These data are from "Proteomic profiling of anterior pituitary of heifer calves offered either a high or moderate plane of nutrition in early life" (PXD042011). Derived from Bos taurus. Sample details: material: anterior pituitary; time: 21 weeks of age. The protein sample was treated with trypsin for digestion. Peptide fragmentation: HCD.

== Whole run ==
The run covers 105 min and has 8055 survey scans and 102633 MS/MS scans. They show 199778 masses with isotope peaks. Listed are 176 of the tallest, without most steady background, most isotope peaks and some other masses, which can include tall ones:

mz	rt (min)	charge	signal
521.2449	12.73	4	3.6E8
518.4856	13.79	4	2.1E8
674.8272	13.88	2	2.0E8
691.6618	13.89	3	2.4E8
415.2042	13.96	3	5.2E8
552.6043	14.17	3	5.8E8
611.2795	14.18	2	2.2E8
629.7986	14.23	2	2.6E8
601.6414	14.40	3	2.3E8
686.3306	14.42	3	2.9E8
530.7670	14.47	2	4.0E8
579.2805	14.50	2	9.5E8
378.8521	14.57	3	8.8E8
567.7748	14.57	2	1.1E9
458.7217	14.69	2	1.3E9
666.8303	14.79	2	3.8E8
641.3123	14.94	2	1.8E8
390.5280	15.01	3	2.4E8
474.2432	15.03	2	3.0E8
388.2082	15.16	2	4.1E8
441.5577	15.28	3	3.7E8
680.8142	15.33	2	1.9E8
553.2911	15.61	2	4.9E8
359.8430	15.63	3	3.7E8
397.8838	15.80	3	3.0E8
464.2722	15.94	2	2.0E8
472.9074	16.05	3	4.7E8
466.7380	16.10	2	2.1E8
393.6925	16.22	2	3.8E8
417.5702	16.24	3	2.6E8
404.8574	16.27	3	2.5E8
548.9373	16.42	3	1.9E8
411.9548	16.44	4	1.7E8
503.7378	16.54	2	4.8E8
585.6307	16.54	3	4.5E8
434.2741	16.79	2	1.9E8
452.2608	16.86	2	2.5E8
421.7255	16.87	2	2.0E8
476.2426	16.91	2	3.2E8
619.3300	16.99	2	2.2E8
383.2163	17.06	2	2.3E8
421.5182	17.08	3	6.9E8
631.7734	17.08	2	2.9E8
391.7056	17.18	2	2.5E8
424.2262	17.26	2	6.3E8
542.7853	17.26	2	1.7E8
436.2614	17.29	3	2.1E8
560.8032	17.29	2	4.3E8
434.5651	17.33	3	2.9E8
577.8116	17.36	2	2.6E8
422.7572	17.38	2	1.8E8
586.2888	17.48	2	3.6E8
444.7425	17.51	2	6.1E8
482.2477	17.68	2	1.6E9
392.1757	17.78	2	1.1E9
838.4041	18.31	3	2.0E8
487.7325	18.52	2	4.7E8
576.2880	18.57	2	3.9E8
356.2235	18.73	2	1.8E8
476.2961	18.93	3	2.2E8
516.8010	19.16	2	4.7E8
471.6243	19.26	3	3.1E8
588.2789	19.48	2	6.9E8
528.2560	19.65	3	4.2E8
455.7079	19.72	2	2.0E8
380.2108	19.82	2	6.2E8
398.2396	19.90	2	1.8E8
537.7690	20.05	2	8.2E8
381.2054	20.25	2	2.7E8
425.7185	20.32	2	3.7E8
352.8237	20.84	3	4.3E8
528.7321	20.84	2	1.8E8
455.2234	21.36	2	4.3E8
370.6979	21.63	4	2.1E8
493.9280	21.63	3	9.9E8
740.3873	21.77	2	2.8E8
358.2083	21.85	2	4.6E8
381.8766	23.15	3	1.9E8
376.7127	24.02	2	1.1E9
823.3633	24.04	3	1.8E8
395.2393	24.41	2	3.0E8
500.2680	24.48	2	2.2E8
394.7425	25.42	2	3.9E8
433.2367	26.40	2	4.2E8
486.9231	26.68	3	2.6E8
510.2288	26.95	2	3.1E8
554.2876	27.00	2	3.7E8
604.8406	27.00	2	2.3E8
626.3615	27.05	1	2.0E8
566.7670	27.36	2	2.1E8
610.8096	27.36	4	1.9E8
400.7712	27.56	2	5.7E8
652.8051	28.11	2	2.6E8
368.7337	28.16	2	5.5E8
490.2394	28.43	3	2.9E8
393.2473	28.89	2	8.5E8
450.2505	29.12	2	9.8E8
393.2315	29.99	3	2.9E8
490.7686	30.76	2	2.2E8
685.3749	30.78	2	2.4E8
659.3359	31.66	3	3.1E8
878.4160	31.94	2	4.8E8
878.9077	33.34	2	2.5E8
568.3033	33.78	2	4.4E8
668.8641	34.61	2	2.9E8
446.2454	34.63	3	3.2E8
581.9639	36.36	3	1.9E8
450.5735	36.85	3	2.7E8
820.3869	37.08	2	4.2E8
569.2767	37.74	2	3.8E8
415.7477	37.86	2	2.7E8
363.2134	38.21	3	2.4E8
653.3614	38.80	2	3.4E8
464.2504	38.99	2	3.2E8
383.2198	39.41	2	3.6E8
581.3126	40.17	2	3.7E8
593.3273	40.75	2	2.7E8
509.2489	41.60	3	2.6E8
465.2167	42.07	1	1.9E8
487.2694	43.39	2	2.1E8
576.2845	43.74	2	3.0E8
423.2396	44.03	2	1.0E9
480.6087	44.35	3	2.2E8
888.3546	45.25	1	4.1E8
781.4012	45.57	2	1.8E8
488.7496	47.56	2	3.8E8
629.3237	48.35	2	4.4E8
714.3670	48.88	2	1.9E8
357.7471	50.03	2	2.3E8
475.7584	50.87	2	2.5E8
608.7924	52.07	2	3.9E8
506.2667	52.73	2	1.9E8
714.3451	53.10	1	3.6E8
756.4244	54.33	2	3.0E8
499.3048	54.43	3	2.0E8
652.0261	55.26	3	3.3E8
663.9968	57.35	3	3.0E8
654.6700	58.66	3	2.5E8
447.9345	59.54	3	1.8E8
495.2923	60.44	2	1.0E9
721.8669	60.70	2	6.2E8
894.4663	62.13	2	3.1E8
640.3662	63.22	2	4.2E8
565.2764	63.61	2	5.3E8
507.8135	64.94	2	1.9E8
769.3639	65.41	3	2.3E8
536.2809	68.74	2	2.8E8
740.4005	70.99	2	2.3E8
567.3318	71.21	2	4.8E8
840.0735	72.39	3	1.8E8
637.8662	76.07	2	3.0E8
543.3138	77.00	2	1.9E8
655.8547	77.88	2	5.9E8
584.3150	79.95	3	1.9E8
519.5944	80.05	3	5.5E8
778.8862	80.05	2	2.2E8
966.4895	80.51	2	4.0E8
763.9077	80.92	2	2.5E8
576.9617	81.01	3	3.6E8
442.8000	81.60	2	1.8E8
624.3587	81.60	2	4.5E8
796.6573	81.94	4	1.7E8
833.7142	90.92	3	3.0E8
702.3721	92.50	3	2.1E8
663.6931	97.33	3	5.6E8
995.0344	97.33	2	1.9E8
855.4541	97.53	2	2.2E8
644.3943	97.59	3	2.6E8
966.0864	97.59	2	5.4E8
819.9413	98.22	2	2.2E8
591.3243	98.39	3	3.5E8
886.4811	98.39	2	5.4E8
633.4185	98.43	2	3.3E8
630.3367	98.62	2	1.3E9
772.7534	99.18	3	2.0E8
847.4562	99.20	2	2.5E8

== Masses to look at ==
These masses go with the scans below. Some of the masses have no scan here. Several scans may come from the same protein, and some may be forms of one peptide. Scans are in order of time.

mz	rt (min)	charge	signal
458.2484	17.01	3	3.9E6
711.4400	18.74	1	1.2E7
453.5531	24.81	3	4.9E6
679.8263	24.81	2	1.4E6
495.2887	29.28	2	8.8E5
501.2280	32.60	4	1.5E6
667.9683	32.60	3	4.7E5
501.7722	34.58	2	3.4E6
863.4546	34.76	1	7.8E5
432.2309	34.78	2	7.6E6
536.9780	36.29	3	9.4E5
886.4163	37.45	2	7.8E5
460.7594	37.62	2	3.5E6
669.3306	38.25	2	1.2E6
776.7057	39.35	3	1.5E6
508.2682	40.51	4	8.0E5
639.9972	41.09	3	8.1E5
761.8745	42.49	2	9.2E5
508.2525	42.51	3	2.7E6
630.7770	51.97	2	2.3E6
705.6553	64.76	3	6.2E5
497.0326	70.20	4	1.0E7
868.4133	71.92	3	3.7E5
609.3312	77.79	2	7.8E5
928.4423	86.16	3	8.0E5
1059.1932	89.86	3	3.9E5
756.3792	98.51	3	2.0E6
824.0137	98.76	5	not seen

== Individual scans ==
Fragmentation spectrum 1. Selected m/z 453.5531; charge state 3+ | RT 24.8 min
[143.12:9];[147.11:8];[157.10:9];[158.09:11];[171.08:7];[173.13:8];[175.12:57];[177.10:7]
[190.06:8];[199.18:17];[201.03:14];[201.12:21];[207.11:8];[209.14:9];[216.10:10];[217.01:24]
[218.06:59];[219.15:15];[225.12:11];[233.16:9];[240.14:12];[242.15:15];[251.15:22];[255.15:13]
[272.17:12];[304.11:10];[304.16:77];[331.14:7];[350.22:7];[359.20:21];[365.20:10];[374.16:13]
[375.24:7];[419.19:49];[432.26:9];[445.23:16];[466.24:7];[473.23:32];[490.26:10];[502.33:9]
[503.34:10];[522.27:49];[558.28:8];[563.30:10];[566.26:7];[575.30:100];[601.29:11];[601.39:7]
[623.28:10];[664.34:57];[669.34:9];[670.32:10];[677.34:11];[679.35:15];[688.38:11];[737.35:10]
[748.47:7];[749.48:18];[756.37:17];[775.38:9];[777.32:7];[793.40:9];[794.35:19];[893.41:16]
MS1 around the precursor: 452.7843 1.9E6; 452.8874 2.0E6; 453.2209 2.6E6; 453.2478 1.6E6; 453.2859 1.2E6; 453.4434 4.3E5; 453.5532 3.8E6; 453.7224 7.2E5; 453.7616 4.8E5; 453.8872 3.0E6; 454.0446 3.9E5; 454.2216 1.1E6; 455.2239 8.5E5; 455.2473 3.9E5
Possible sequences:
1) TNLHVGNGFDER, 99%
Protein: Succinate-semialdehyde dehydrogenase (ALDH5A1, A0AAA9TXM1)
Annotation: 158.09 y1-NH3 | 175.12 y1 | 216.10 b2 | 304.16 y2 | 350.22 internal-LHV | 365.20 internal-NLH | 419.19 y3 | 466.24 b4 | 566.26 y4 | 623.28 y5 | 775.38 b8-H2O | 777.32 y7-NH3 | 793.40 b8 | 794.35 y7 | 893.41 y8

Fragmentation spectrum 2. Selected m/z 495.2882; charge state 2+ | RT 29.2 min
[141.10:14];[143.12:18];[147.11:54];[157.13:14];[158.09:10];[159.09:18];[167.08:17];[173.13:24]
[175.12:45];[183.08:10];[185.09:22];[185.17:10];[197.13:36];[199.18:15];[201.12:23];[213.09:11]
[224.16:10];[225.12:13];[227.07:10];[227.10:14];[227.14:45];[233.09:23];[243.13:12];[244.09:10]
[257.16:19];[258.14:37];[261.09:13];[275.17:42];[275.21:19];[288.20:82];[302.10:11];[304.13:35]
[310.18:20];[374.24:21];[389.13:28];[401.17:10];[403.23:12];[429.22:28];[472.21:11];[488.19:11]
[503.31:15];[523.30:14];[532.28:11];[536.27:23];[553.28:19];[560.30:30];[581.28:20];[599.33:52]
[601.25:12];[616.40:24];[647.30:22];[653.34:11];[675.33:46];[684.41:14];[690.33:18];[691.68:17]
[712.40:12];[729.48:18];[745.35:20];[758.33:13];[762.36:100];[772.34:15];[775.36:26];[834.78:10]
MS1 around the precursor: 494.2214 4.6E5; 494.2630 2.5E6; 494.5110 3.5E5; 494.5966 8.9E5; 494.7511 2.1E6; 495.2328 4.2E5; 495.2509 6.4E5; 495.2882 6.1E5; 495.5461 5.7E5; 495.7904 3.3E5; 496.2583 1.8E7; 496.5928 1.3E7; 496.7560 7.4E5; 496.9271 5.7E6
Possible sequences:
1) EMLLEVKK, 90%
Protein: hexokinase (HK1, A0A3Q1M0F0)
Annotation: 147.11 y1 | 233.09 a2 | 261.09 b2 | 275.21 y2 | 503.31 y4 | 616.40 y5 | 729.48 y6
Likely also present: RSGQLGLQDEDLR, 3+, precursor 496.26. Ions: 175.12 y1 | 288.20 y2 | 403.23 y3 | 429.22 b4 | 647.30 y5 | 712.40 b7 | 775.36 y6

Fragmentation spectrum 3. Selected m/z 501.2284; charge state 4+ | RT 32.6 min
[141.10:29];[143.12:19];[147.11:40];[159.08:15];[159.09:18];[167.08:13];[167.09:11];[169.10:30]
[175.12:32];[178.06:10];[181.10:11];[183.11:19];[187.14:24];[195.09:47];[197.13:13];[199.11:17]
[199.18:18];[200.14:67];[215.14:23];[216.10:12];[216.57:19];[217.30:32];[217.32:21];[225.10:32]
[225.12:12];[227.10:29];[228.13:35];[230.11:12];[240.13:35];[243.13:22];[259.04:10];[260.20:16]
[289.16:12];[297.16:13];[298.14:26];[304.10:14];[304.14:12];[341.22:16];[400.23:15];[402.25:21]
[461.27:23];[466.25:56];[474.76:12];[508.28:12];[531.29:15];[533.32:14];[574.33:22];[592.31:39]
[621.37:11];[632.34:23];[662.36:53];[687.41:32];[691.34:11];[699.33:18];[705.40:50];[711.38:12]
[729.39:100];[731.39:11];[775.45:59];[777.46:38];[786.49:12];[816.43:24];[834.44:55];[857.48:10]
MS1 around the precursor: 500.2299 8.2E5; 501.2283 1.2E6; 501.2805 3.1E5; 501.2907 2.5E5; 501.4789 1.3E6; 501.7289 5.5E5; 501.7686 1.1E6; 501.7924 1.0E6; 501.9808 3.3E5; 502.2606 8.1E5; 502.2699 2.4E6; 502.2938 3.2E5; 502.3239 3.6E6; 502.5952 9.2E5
Possible sequences:
1) DC[+57.0215]GHWTQMEKPTELNR, 90%
Protein: Epoxide hydrolase 2 (EPHX2, A0ABI0NXD2)
Annotation: 159.09 immonium W | 175.12 y1 | 289.16 y2 | 402.25 y3 | 531.29 y4 | 632.34 y5 | 711.38 y6-H2O | 729.39 y6 | 857.48 y7
Likely also present: APEIMLNSK, 2+, precursor 501.77. Ions: 147.11 y1 | 169.10 b2 | 298.14 b3 | 461.27 y4 | 592.31 y5 | 705.40 y6 | 834.44 y7

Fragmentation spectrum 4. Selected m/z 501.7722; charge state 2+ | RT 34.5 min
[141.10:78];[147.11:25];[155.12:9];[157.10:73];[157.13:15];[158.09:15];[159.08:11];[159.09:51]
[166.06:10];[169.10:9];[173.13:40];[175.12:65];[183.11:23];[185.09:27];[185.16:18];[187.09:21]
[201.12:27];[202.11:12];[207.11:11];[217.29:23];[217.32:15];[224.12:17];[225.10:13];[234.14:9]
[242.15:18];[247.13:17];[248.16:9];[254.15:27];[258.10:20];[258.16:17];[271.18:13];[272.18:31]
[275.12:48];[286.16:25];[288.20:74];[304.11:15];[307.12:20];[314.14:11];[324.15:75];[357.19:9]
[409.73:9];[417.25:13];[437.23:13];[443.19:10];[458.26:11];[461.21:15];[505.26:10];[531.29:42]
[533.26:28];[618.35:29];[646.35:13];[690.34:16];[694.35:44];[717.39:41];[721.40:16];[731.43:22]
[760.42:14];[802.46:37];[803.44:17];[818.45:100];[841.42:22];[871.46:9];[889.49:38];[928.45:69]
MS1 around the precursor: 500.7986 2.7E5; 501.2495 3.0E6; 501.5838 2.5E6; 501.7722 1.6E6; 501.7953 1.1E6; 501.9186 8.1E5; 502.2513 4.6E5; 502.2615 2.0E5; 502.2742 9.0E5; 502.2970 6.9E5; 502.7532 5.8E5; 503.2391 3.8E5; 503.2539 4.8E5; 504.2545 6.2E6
Possible sequences:
1) VWALGGSANK, 90%
Protein: Signal recognition particle receptor subunit alpha (SRPRA, Q3MHE8)
Annotation: 147.11 y1 | 159.09 immonium W | 258.16 a2 | 286.16 b2 | 357.19 b3 | 533.26 y6 | 646.35 y7 | 717.39 y8
Likely also present: IWHHSFYNELR, 3+, precursor 501.25. Ions: 175.12 y1 | 288.20 y2 | 437.23 b3 | 531.29 y4 | 694.35 y5 | 841.42 y6 | 928.45 y7

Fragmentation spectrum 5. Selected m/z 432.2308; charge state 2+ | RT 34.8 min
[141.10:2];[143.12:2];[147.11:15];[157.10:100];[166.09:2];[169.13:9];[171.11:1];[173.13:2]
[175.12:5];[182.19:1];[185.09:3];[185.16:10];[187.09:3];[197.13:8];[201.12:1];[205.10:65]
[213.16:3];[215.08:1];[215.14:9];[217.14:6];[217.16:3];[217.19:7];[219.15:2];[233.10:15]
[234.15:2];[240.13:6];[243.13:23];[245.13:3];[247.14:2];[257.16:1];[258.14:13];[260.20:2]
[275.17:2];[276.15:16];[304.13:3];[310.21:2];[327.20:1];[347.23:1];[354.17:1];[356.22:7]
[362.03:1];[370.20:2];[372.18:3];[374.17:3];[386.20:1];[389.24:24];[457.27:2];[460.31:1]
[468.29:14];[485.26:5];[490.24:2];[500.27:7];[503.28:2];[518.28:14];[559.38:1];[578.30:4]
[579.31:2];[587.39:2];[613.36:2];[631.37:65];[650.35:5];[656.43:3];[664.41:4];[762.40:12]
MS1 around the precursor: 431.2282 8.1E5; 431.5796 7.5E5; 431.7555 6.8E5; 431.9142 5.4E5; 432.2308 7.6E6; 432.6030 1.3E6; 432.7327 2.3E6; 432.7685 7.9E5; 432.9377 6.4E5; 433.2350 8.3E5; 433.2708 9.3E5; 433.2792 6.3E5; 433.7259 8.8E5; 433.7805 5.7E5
Possible sequences:
1) TMLELEK, 99%
Protein: Secernin-1 (SCRN1, P83939)
Annotation: 147.11 y1 | 205.10 a2 | 215.08 b2-H2O | 215.14 internal-LE-CO | 217.14 internal-ML-CO | 233.10 b2 | 243.13 internal-LE | 245.13 internal-ML | 258.14 y2-H2O | 276.15 y2 | 354.17 internal-ELE-H2O | 356.22 internal-LEL | 372.18 internal-ELE | 374.17 internal-MLE | 389.24 y3 | 485.26 internal-LELE | 500.27 y4-H2O | 518.28 y4 | 613.36 y5-H2O | 631.37 y5 | 762.40 y6

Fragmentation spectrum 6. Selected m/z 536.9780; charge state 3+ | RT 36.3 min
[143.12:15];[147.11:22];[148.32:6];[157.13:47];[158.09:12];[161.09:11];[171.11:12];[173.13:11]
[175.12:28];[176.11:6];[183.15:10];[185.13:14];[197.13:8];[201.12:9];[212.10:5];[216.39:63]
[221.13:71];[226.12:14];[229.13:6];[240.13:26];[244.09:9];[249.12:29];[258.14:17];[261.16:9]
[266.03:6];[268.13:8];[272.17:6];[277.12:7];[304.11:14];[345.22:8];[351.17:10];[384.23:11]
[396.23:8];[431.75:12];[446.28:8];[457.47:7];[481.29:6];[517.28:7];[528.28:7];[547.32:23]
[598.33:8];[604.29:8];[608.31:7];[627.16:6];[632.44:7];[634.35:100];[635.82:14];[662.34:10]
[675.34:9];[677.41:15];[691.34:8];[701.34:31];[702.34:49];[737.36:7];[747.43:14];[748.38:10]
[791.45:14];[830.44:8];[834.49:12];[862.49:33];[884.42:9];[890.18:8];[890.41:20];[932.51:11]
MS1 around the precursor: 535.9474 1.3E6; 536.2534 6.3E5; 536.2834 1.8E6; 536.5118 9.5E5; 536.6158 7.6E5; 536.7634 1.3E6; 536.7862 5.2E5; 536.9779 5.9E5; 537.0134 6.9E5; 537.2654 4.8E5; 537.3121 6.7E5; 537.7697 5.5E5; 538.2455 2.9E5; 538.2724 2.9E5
Possible sequences:
1) LRNPPVNAISTTVAR, 99%
Protein: Peroxisomal bifunctional enzyme (EHHADH, A0AAA9SND8)
Annotation: 158.09 y1-NH3 | 175.12 y1 | 229.13 y2-NH3 | 345.22 y3 | 384.23 b3 | 396.23 b7^2 | 431.75 b8^2 | 446.28 y4 | 481.29 b4 | 547.32 y5 | 634.35 y6 | 677.41 b6 | 747.43 y7 | 791.45 b7 | 834.49 a8 | 862.49 b8 | 932.51 y9

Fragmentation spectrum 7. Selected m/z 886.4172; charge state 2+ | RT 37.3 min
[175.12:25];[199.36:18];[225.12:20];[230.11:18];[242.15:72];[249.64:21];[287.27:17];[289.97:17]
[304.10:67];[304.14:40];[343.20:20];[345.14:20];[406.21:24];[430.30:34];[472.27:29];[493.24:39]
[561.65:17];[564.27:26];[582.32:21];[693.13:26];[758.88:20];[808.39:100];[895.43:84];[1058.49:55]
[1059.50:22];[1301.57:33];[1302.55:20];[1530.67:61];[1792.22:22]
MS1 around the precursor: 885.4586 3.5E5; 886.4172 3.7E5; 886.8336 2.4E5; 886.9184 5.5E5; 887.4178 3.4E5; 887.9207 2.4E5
Possible sequences:
1) IQTQDQYSPFASSSGR, 99%
Protein: Methylcrotonoyl-CoA carboxylase subunit alpha, mitochondrial (MCCC1, E1BGC1)
Annotation: 175.12 y1 | 225.12 b2-NH3 | 230.11 internal-QT | 242.15 b2 | 343.20 b3 | 345.14 internal-TQD | 406.21 y4 | 493.24 y5 | 564.27 y6 | 808.39 y8 | 895.43 y9 | 1058.49 y10 | 1301.57 y12 | 1530.67 y14

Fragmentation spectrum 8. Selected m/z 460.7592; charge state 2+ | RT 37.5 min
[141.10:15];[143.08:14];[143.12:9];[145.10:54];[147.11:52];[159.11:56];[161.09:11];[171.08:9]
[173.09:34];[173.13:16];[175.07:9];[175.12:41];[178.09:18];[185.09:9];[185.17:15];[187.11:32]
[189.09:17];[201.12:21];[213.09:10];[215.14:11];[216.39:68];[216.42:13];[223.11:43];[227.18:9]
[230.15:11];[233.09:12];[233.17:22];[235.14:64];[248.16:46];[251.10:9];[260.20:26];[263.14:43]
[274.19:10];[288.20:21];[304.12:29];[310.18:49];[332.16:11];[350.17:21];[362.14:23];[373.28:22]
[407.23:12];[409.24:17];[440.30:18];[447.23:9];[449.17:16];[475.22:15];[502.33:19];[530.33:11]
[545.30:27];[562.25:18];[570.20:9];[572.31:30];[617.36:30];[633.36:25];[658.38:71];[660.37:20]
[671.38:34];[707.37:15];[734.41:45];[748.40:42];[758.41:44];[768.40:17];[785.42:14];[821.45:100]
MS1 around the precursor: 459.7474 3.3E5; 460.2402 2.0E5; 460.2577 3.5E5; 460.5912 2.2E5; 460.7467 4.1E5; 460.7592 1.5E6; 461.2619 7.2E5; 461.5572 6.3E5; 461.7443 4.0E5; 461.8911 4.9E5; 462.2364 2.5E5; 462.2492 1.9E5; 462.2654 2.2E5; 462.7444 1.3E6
Possible sequences:
1) VSTMEIIK, 99%
Protein: Epoxide hydrolase 2 (EPHX2, A0ABI0NXD2)
Annotation: 147.11 y1 | 159.11 a2 | 187.11 b2 | 260.20 y2 | 362.14 internal-TME | 373.28 y3 | 449.17 internal-STME | 475.22 internal-TMEI | 502.33 y4 | 633.36 y5 | 734.41 y6 | 821.45 y7

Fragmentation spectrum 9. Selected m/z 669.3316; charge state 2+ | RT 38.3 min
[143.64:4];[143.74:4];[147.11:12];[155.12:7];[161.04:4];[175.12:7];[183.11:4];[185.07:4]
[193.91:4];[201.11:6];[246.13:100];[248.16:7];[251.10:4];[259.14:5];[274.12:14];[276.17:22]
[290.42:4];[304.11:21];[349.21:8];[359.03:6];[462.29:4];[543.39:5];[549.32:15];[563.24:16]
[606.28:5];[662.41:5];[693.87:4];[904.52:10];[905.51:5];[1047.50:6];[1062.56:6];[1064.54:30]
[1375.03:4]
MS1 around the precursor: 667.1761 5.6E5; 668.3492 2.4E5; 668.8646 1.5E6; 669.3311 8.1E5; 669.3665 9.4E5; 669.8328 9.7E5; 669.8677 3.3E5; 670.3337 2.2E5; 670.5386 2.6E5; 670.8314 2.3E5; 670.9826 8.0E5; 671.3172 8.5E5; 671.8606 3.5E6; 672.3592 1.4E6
Possible sequences:
1) C[+57.0215]IC[+57.0215]NQLSLTTK, 99%
Protein: Secernin-1 (SCRN1, P83939)
Annotation: 147.11 y1 | 246.13 a2 | 248.16 y2 | 274.12 b2 | 349.21 y3 | 462.29 y4 | 549.32 y5 | 662.41 y6 | 904.52 y8 | 1064.54 y9

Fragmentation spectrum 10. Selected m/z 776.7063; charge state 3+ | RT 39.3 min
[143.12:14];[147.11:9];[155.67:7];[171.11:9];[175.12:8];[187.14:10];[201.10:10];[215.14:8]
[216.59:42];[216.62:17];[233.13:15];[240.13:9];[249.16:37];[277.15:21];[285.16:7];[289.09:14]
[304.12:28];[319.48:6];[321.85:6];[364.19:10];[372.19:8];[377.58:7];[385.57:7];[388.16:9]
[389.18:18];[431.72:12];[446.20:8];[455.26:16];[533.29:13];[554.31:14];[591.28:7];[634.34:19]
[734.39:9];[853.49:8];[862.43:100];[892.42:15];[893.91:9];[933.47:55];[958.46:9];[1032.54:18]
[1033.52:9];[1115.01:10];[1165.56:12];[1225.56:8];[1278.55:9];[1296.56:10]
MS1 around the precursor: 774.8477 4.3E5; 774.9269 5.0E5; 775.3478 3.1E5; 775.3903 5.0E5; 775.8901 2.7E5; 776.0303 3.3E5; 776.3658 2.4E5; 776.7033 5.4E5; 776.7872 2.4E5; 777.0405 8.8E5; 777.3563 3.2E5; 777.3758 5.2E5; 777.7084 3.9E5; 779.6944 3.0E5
Possible sequences:
1) YLSSASSGETQGGAVAPMTGTVEK, 90%
Protein: Methylcrotonoyl-CoA carboxylase subunit alpha, mitochondrial (MCCC1, E1BGC1)
Annotation: 143.12 internal-AV-CO | 147.11 y1 | 171.11 internal-AV | 249.16 a2 | 277.15 b2 | 364.19 b3 | 431.72 y8^2 | 533.29 y5 | 591.28 b6-H2O | 634.34 y6 | 862.43 y8 | 933.47 y9 | 1032.54 y10 | 1296.56 b14

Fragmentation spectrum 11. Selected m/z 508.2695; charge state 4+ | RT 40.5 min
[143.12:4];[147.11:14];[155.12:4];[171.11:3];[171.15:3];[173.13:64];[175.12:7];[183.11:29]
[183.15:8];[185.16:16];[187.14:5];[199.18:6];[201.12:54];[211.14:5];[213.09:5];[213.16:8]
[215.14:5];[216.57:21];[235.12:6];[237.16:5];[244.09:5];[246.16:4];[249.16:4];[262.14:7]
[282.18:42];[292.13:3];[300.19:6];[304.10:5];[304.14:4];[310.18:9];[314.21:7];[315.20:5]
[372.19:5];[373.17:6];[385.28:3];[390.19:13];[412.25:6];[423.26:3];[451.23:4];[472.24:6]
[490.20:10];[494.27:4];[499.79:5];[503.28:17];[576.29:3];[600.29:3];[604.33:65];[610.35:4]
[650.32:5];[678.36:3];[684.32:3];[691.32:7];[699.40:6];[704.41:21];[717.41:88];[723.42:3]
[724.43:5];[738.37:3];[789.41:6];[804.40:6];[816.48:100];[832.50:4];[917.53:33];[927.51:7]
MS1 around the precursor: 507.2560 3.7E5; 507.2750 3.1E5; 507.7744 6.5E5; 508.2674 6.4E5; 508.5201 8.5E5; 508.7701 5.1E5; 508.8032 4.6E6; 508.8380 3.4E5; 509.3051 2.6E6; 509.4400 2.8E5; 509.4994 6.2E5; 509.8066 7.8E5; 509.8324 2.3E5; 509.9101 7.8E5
Possible sequences:
1) VKEDPDQGESIKPLTFAR, 90%
Protein: Glycosyltransferase 8 domain-containing protein 1 (GLT8D1, Q5E9E7)
Annotation: 175.12 y1 | 211.14 b2-NH3 | 246.16 y2 | 472.24 b4 | 494.27 y4 | 684.32 b6 | 704.41 y6 | 832.50 y7
Likely also present: VTVLTLQDK, 2+, precursor 508.80. Ions: 147.11 y1 | 201.12 b2 | 262.14 y2 | 300.19 b3 | 503.28 y4 | 604.33 y5 | 717.41 y6 | 816.48 y7 | 917.53 y8

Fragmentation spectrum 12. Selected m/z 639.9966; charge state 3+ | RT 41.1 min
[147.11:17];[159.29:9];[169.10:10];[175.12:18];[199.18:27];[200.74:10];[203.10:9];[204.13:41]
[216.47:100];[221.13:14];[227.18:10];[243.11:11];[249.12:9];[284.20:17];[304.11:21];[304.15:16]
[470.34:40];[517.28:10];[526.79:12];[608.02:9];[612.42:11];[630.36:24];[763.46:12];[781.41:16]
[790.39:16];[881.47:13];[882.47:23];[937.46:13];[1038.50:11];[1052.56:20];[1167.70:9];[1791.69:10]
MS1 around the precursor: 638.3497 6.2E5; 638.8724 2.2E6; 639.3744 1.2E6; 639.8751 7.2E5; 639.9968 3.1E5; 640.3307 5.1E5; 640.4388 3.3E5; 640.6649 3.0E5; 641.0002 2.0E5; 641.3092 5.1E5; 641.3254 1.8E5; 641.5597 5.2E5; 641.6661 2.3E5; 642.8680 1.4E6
Possible sequences:
1) HQRPYVVTFC[+57.0215]GVNGVGK, 90%
Protein: Signal recognition particle receptor subunit alpha (SRPRA, Q3MHE8)
Annotation: 147.11 y1 | 203.10 b3-NH3^2 | 204.13 y2 | 630.36 y7 | 781.41 b6 | 790.39 y8 | 937.46 y9 | 1038.50 y10

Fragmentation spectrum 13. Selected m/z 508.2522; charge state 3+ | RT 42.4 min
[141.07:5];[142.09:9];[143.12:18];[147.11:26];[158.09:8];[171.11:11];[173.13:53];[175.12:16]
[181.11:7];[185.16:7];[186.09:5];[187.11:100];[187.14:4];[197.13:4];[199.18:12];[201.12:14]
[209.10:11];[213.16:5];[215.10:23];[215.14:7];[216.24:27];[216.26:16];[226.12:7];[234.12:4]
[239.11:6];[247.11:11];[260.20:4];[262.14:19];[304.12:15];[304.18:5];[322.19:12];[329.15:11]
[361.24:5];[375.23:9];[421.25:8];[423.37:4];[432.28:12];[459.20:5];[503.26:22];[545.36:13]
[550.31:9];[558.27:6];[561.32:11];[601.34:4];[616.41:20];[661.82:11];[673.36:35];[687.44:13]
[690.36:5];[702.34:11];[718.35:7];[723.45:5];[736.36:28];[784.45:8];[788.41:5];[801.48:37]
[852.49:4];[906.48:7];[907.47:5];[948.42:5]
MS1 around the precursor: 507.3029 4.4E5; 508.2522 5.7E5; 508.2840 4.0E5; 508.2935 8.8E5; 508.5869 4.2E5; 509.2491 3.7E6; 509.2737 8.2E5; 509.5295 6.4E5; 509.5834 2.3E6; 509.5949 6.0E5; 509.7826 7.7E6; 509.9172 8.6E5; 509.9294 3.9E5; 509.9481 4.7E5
Possible sequences:
1) SLTREDMESVLDK, 99%
Protein: Signal recognition particle receptor subunit alpha (SRPRA, Q3MHE8)
Annotation: 147.11 y1 | 173.13 a2 | 201.12 b2 | 262.14 y2 | 375.23 y3 | 561.32 y5 | 661.82 y11^2 | 690.36 y6 | 702.34 b6 | 718.35 y12^2
Likely also present: HALVEADIGIQAER, 3+, precursor 507.94. Ions: 175.12 y1 | 209.10 b2 | 322.19 b3 | 421.25 b4 | 503.26 y4 | 673.36 y6 | 736.36 b7

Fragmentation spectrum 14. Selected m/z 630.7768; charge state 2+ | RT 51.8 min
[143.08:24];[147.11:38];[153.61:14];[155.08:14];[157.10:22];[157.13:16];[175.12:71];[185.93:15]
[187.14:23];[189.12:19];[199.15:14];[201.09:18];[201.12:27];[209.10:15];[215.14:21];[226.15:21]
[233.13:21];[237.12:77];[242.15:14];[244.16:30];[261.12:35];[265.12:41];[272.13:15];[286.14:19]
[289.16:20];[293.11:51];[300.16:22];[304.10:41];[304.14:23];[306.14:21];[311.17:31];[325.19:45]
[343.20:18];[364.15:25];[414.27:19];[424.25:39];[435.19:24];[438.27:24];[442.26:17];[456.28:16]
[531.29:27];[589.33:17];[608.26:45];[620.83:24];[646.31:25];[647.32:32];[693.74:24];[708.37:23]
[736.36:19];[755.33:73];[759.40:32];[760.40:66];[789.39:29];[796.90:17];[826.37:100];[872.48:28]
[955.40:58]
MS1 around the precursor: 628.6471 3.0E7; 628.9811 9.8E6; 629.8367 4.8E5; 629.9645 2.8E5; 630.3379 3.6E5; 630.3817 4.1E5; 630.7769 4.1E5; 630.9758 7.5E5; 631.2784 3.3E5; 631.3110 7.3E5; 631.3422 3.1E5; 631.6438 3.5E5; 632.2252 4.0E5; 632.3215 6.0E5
Possible sequences:
1) AAYEAFC[+57.0215]SWR, 99%
Protein: Succinate-semialdehyde dehydrogenase (ALDH5A1, A0AAA9TXM1)
Annotation: 143.08 b2 | 175.12 y1 | 306.14 b3 | 364.15 internal-AYE | 435.19 b4 | 608.26 y4 | 755.33 y5 | 826.37 y6 | 955.40 y7

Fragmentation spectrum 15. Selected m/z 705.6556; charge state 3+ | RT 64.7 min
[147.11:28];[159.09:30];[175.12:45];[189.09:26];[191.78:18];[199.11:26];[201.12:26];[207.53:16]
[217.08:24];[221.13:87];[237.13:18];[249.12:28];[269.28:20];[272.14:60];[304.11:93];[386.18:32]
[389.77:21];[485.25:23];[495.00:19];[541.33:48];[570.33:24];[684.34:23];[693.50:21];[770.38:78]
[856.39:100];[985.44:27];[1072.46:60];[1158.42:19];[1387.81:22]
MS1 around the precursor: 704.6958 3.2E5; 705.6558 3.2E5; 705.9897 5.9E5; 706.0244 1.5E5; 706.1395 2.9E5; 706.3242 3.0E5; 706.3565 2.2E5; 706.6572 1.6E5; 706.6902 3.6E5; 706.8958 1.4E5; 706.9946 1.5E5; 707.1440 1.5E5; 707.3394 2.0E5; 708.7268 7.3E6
Possible sequences:
1) TFHVLGDLC[+57.0215]SEGDC[+57.0215]TYLK, 99%
Protein: Methylcrotonoyl-CoA carboxylase subunit alpha, mitochondrial (MCCC1, E1BGC1)
Annotation: 147.11 y1 | 189.09 internal-SE-CO | 217.08 internal-SE | 221.13 a2 | 237.13 internal-HV | 249.12 b2 | 386.18 b3 | 485.25 b4 | 684.34 y5 | 770.38 b7 | 856.39 y7 | 985.44 y8 | 1072.46 y9

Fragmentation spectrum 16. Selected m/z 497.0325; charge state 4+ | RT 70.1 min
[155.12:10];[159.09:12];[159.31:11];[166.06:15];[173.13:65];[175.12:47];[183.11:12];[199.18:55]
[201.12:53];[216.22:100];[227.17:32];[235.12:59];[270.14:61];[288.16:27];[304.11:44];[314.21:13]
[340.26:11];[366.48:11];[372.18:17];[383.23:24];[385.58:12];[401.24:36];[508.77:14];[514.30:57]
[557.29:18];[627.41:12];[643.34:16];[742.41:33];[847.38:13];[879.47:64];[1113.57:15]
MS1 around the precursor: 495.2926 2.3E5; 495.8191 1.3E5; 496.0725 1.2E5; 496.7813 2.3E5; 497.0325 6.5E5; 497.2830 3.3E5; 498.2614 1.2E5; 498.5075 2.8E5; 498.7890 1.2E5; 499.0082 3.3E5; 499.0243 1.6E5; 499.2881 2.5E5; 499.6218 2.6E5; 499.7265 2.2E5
Possible sequences: no confident match

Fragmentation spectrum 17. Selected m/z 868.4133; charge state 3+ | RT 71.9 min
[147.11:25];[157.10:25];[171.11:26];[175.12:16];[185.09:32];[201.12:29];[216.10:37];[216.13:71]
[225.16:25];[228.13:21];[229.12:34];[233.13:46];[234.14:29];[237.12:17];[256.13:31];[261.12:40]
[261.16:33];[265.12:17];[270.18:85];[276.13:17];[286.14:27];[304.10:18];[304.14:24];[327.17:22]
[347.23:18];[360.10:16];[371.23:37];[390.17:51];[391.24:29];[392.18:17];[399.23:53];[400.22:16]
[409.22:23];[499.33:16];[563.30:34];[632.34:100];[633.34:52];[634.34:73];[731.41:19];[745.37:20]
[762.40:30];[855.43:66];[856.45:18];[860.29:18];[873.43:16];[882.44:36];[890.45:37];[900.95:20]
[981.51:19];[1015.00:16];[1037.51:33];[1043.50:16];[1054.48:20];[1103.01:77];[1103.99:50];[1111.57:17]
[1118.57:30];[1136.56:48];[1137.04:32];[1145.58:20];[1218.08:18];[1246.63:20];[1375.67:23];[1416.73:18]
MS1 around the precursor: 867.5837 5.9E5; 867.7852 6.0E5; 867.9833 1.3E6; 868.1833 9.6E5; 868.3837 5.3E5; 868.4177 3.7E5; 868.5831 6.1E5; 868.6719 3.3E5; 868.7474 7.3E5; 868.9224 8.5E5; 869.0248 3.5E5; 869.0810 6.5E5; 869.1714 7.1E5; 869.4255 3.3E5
Possible sequences:
1) LGVEPSDDDC[+57.0215]VAVQHVC[+57.0215]TIVSFR, 99%
Protein: hexokinase (HK1, A0A3Q1M0F0)
Annotation: 171.11 b2 | 175.12 y1 | 270.18 b3 | 286.14 internal-GVE | 371.23 a4 | 399.23 b4 | 409.22 y3 | 882.44 y7 | 981.51 y8 | 1054.48 y18^2 | 1103.01 y19^2 | 1118.57 y9 | 1246.63 y10 | 1416.73 y12

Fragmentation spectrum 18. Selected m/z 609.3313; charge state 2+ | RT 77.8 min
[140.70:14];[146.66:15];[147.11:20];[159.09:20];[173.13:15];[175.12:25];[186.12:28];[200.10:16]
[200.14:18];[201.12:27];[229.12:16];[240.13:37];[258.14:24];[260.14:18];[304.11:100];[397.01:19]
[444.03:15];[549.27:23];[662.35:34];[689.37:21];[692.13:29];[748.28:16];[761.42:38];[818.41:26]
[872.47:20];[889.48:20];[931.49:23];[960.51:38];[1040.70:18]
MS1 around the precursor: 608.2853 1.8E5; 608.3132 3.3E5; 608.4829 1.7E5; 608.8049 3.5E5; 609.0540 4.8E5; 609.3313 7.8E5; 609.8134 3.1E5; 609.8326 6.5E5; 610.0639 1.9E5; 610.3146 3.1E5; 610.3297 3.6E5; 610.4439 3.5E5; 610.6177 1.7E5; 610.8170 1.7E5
Possible sequences:
1) GSLAQVLC[+57.0215]ELK, 99%
Protein: Epoxide hydrolase 2 (EPHX2, A0ABI0NXD2)
Annotation: 147.11 y1 | 240.13 b3-H2O | 258.14 b3 | 549.27 y4 | 662.35 y5 | 761.42 y6 | 872.47 y7-NH3 | 889.48 y7 | 960.51 y8

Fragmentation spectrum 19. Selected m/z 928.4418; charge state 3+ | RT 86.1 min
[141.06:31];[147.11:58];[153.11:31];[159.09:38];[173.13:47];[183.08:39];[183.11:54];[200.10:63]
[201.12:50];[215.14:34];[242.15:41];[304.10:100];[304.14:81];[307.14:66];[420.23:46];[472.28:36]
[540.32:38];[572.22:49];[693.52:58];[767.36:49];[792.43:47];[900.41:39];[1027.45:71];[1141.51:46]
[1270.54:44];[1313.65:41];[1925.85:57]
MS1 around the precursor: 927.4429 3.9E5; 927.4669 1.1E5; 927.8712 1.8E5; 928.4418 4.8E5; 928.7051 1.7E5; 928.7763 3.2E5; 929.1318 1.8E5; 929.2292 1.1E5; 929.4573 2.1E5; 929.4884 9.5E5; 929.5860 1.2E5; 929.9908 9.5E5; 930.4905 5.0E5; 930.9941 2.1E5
Possible sequences:
1) ISAAQAIHPGYGFLSENMEFAELC[+57.0215]K, 90%
Protein: Methylcrotonoyl-CoA carboxylase subunit alpha, mitochondrial (MCCC1, E1BGC1)
Annotation: 147.11 y1 | 173.13 a2 | 183.11 b2-H2O | 200.10 internal-AQ | 201.12 b2 | 307.14 y2 | 420.23 y3 | 767.36 y6 | 792.43 b8 | 1027.45 y8 | 1141.51 y9 | 1270.54 y10 | 1313.65 b13

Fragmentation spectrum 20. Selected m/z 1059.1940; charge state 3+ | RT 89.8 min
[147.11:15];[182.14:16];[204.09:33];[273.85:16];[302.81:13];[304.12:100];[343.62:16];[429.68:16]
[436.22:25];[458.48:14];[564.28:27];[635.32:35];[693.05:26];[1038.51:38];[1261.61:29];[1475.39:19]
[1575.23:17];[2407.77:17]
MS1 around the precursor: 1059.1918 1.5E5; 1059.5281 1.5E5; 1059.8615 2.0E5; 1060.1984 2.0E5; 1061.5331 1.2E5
Possible sequences:
1) RVSMELGGHAPFIVFDSANVDQAVAGAMASK, 60%
2) something unlisted, 40%
Protein: Succinate-semialdehyde dehydrogenase (ALDH5A1, A0AAA9TXM1), if the peptide is right
Annotation: 147.11 y1 | 436.22 y4 | 564.28 y6 | 635.32 y7 | 1038.51 b10 | 1261.61 y13

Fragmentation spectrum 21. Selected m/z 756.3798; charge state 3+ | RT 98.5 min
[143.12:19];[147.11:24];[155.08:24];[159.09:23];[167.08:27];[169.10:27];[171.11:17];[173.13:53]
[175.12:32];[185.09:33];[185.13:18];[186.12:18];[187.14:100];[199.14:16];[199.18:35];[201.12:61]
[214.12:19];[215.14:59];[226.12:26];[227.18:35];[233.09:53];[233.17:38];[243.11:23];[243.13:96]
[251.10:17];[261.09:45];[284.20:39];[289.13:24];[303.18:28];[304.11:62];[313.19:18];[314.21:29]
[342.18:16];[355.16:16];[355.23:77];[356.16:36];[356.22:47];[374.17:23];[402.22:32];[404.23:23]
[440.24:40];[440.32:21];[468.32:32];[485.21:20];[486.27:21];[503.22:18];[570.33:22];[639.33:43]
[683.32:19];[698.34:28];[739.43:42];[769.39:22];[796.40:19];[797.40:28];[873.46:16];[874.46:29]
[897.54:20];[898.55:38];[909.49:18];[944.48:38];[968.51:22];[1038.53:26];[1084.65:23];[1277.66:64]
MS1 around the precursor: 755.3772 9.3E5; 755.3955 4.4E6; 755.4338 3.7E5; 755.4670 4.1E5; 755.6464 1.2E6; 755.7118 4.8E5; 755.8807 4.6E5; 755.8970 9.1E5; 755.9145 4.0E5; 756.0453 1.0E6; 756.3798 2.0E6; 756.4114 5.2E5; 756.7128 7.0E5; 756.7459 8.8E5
Possible sequences:
1) EMLELLEMPAAELLQDHQR isolated at M+1, 99%
Protein: Uncharacterized protein KIAA2013 homolog (Q2KHV9)
Annotation: 175.12 y1 | 233.09 a2 | 261.09 b2 | 303.18 y2 | 355.23 internal-LLQ | 356.16 b3-H2O | 356.22 internal-LEL | 374.17 b3 | 440.24 y3 | 485.21 b4-H2O | 503.22 b4 | 639.33 y11^2 | 683.32 y5 | 769.39 y13^2 | 796.40 y6 | 797.40 y6 isotope | 873.46 y15-H2O^2 | 909.49 y7 | 1038.53 y8 | 1277.66 y11

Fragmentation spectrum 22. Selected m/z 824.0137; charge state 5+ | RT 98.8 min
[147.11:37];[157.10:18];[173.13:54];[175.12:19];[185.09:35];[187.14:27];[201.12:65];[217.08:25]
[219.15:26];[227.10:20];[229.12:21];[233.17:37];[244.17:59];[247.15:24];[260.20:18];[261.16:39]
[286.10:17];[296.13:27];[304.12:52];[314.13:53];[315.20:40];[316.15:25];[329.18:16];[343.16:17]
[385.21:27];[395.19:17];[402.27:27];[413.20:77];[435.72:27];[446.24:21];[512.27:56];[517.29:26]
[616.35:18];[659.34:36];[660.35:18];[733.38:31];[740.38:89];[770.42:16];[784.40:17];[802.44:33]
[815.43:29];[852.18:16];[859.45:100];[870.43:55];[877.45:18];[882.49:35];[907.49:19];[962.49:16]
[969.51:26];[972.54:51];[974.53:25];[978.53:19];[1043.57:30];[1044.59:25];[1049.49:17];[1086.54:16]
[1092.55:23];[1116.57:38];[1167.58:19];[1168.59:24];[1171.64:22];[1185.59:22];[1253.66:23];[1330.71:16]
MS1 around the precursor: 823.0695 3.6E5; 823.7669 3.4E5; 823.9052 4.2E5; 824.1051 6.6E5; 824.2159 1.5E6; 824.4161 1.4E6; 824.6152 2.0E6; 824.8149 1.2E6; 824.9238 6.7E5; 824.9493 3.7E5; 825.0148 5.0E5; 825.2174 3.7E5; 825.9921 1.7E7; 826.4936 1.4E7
Possible sequences:
1) ISPSEVVFLDNFETNLKPAHEMGMVTIFVHDTDAALK, 90%
Protein: Epoxide hydrolase 2 (EPHX2, A0ABI0NXD2)
Annotation: 147.11 y1 | 173.13 a2 | 201.12 b2 | 260.20 y2 | 296.13 internal-PSE-H2O | 314.13 internal-PSE | 316.15 internal-SEV | 329.18 internal-TNL | 343.16 internal-LDN | 385.21 b4 | 402.27 y4 | 413.20 internal-PSEV | 435.72 y8^2 | 512.27 internal-PSEVV | 659.34 internal-PSEVVF | 733.38 y7 | 859.45 b8 | 870.43 y8 | 969.51 y9 | 972.54 b9 | 1086.54 y29^3 | 1116.57 y10 | 1168.59 y31^3 | 1330.71 y12

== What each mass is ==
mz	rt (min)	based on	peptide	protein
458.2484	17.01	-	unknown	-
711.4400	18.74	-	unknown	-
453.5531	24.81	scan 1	TNLHVGNGFDER	ALDH5A1
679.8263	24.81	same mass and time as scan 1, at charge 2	TNLHVGNGFDER	ALDH5A1
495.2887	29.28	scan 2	EMLLEVKK	HK1
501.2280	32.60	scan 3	DC[+57.0215]GHWTQMEKPTELNR	EPHX2
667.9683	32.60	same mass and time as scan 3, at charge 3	DC[+57.0215]GHWTQMEKPTELNR	EPHX2
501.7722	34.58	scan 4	VWALGGSANK	SRPRA
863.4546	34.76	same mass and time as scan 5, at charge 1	TMLELEK	SCRN1
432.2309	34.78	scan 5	TMLELEK	SCRN1
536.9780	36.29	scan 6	LRNPPVNAISTTVAR	EHHADH
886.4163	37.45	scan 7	IQTQDQYSPFASSSGR	MCCC1
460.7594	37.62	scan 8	VSTMEIIK	EPHX2
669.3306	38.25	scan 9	C[+57.0215]IC[+57.0215]NQLSLTTK	SCRN1
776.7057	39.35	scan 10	YLSSASSGETQGGAVAPMTGTVEK	MCCC1
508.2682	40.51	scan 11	VKEDPDQGESIKPLTFAR	GLT8D1
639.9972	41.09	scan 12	HQRPYVVTFC[+57.0215]GVNGVGK	SRPRA
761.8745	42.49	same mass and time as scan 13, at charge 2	SLTREDMESVLDK	SRPRA
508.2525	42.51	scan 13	SLTREDMESVLDK	SRPRA
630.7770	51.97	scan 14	AAYEAFC[+57.0215]SWR	ALDH5A1
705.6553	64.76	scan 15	TFHVLGDLC[+57.0215]SEGDC[+57.0215]TYLK	MCCC1
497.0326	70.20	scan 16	unknown	-
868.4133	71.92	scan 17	LGVEPSDDDC[+57.0215]VAVQHVC[+57.0215]TIVSFR	HK1
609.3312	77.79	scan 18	GSLAQVLC[+57.0215]ELK	EPHX2
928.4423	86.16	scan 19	ISAAQAIHPGYGFLSENMEFAELC[+57.0215]K	MCCC1
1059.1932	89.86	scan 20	RVSMELGGHAPFIVFDSANVDQAVAGAMASK (uncertain)	ALDH5A1, if the peptide is right
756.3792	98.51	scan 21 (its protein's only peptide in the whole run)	EMLELLEMPAAELLQDHQR isolated at M+1	Uncharacterized protein KIAA2013 homolog (Q2KHV9) (rests on one peptide)
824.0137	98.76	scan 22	ISPSEVVFLDNFETNLKPAHEMGMVTIFVHDTDAALK	EPHX2

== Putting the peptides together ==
- Scans 1 and 14: 2 peptides of Succinate-semialdehyde dehydrogenase (ALDH5A1, A0AAA9TXM1). These scans cover residues 95-104 and 357-368 of its 526 residues. Scan 20 may belong here too.
- Scans 2 and 17: 2 peptides of hexokinase (HK1, A0A3Q1M0F0). These scans cover residues 437-459 and 560-567 of its 995 residues.
- Scans 3, 8, 18 and 22: 4 peptides of Epoxide hydrolase 2 (EPHX2, A0ABI0NXD2). These scans cover residues 134-144, 175-211, 369-376 and 521-536 of its 555 residues.
- Scans 4, 12 and 13: 3 peptides of Signal recognition particle receptor subunit alpha (SRPRA, Q3MHE8). These scans cover residues 248-257, 333-345 and 416-432 of its 639 residues.
- Scans 5 and 9: 2 peptides of Secernin-1 (SCRN1, P83939). These scans cover residues 186-196 and 371-377 of its 414 residues.
- Scans 7, 10, 15 and 19: 4 peptides of Methylcrotonoyl-CoA carboxylase subunit alpha, mitochondrial (MCCC1, E1BGC1). These scans cover residues 143-167, 552-567, 606-623 and 660-683 of its 749 residues.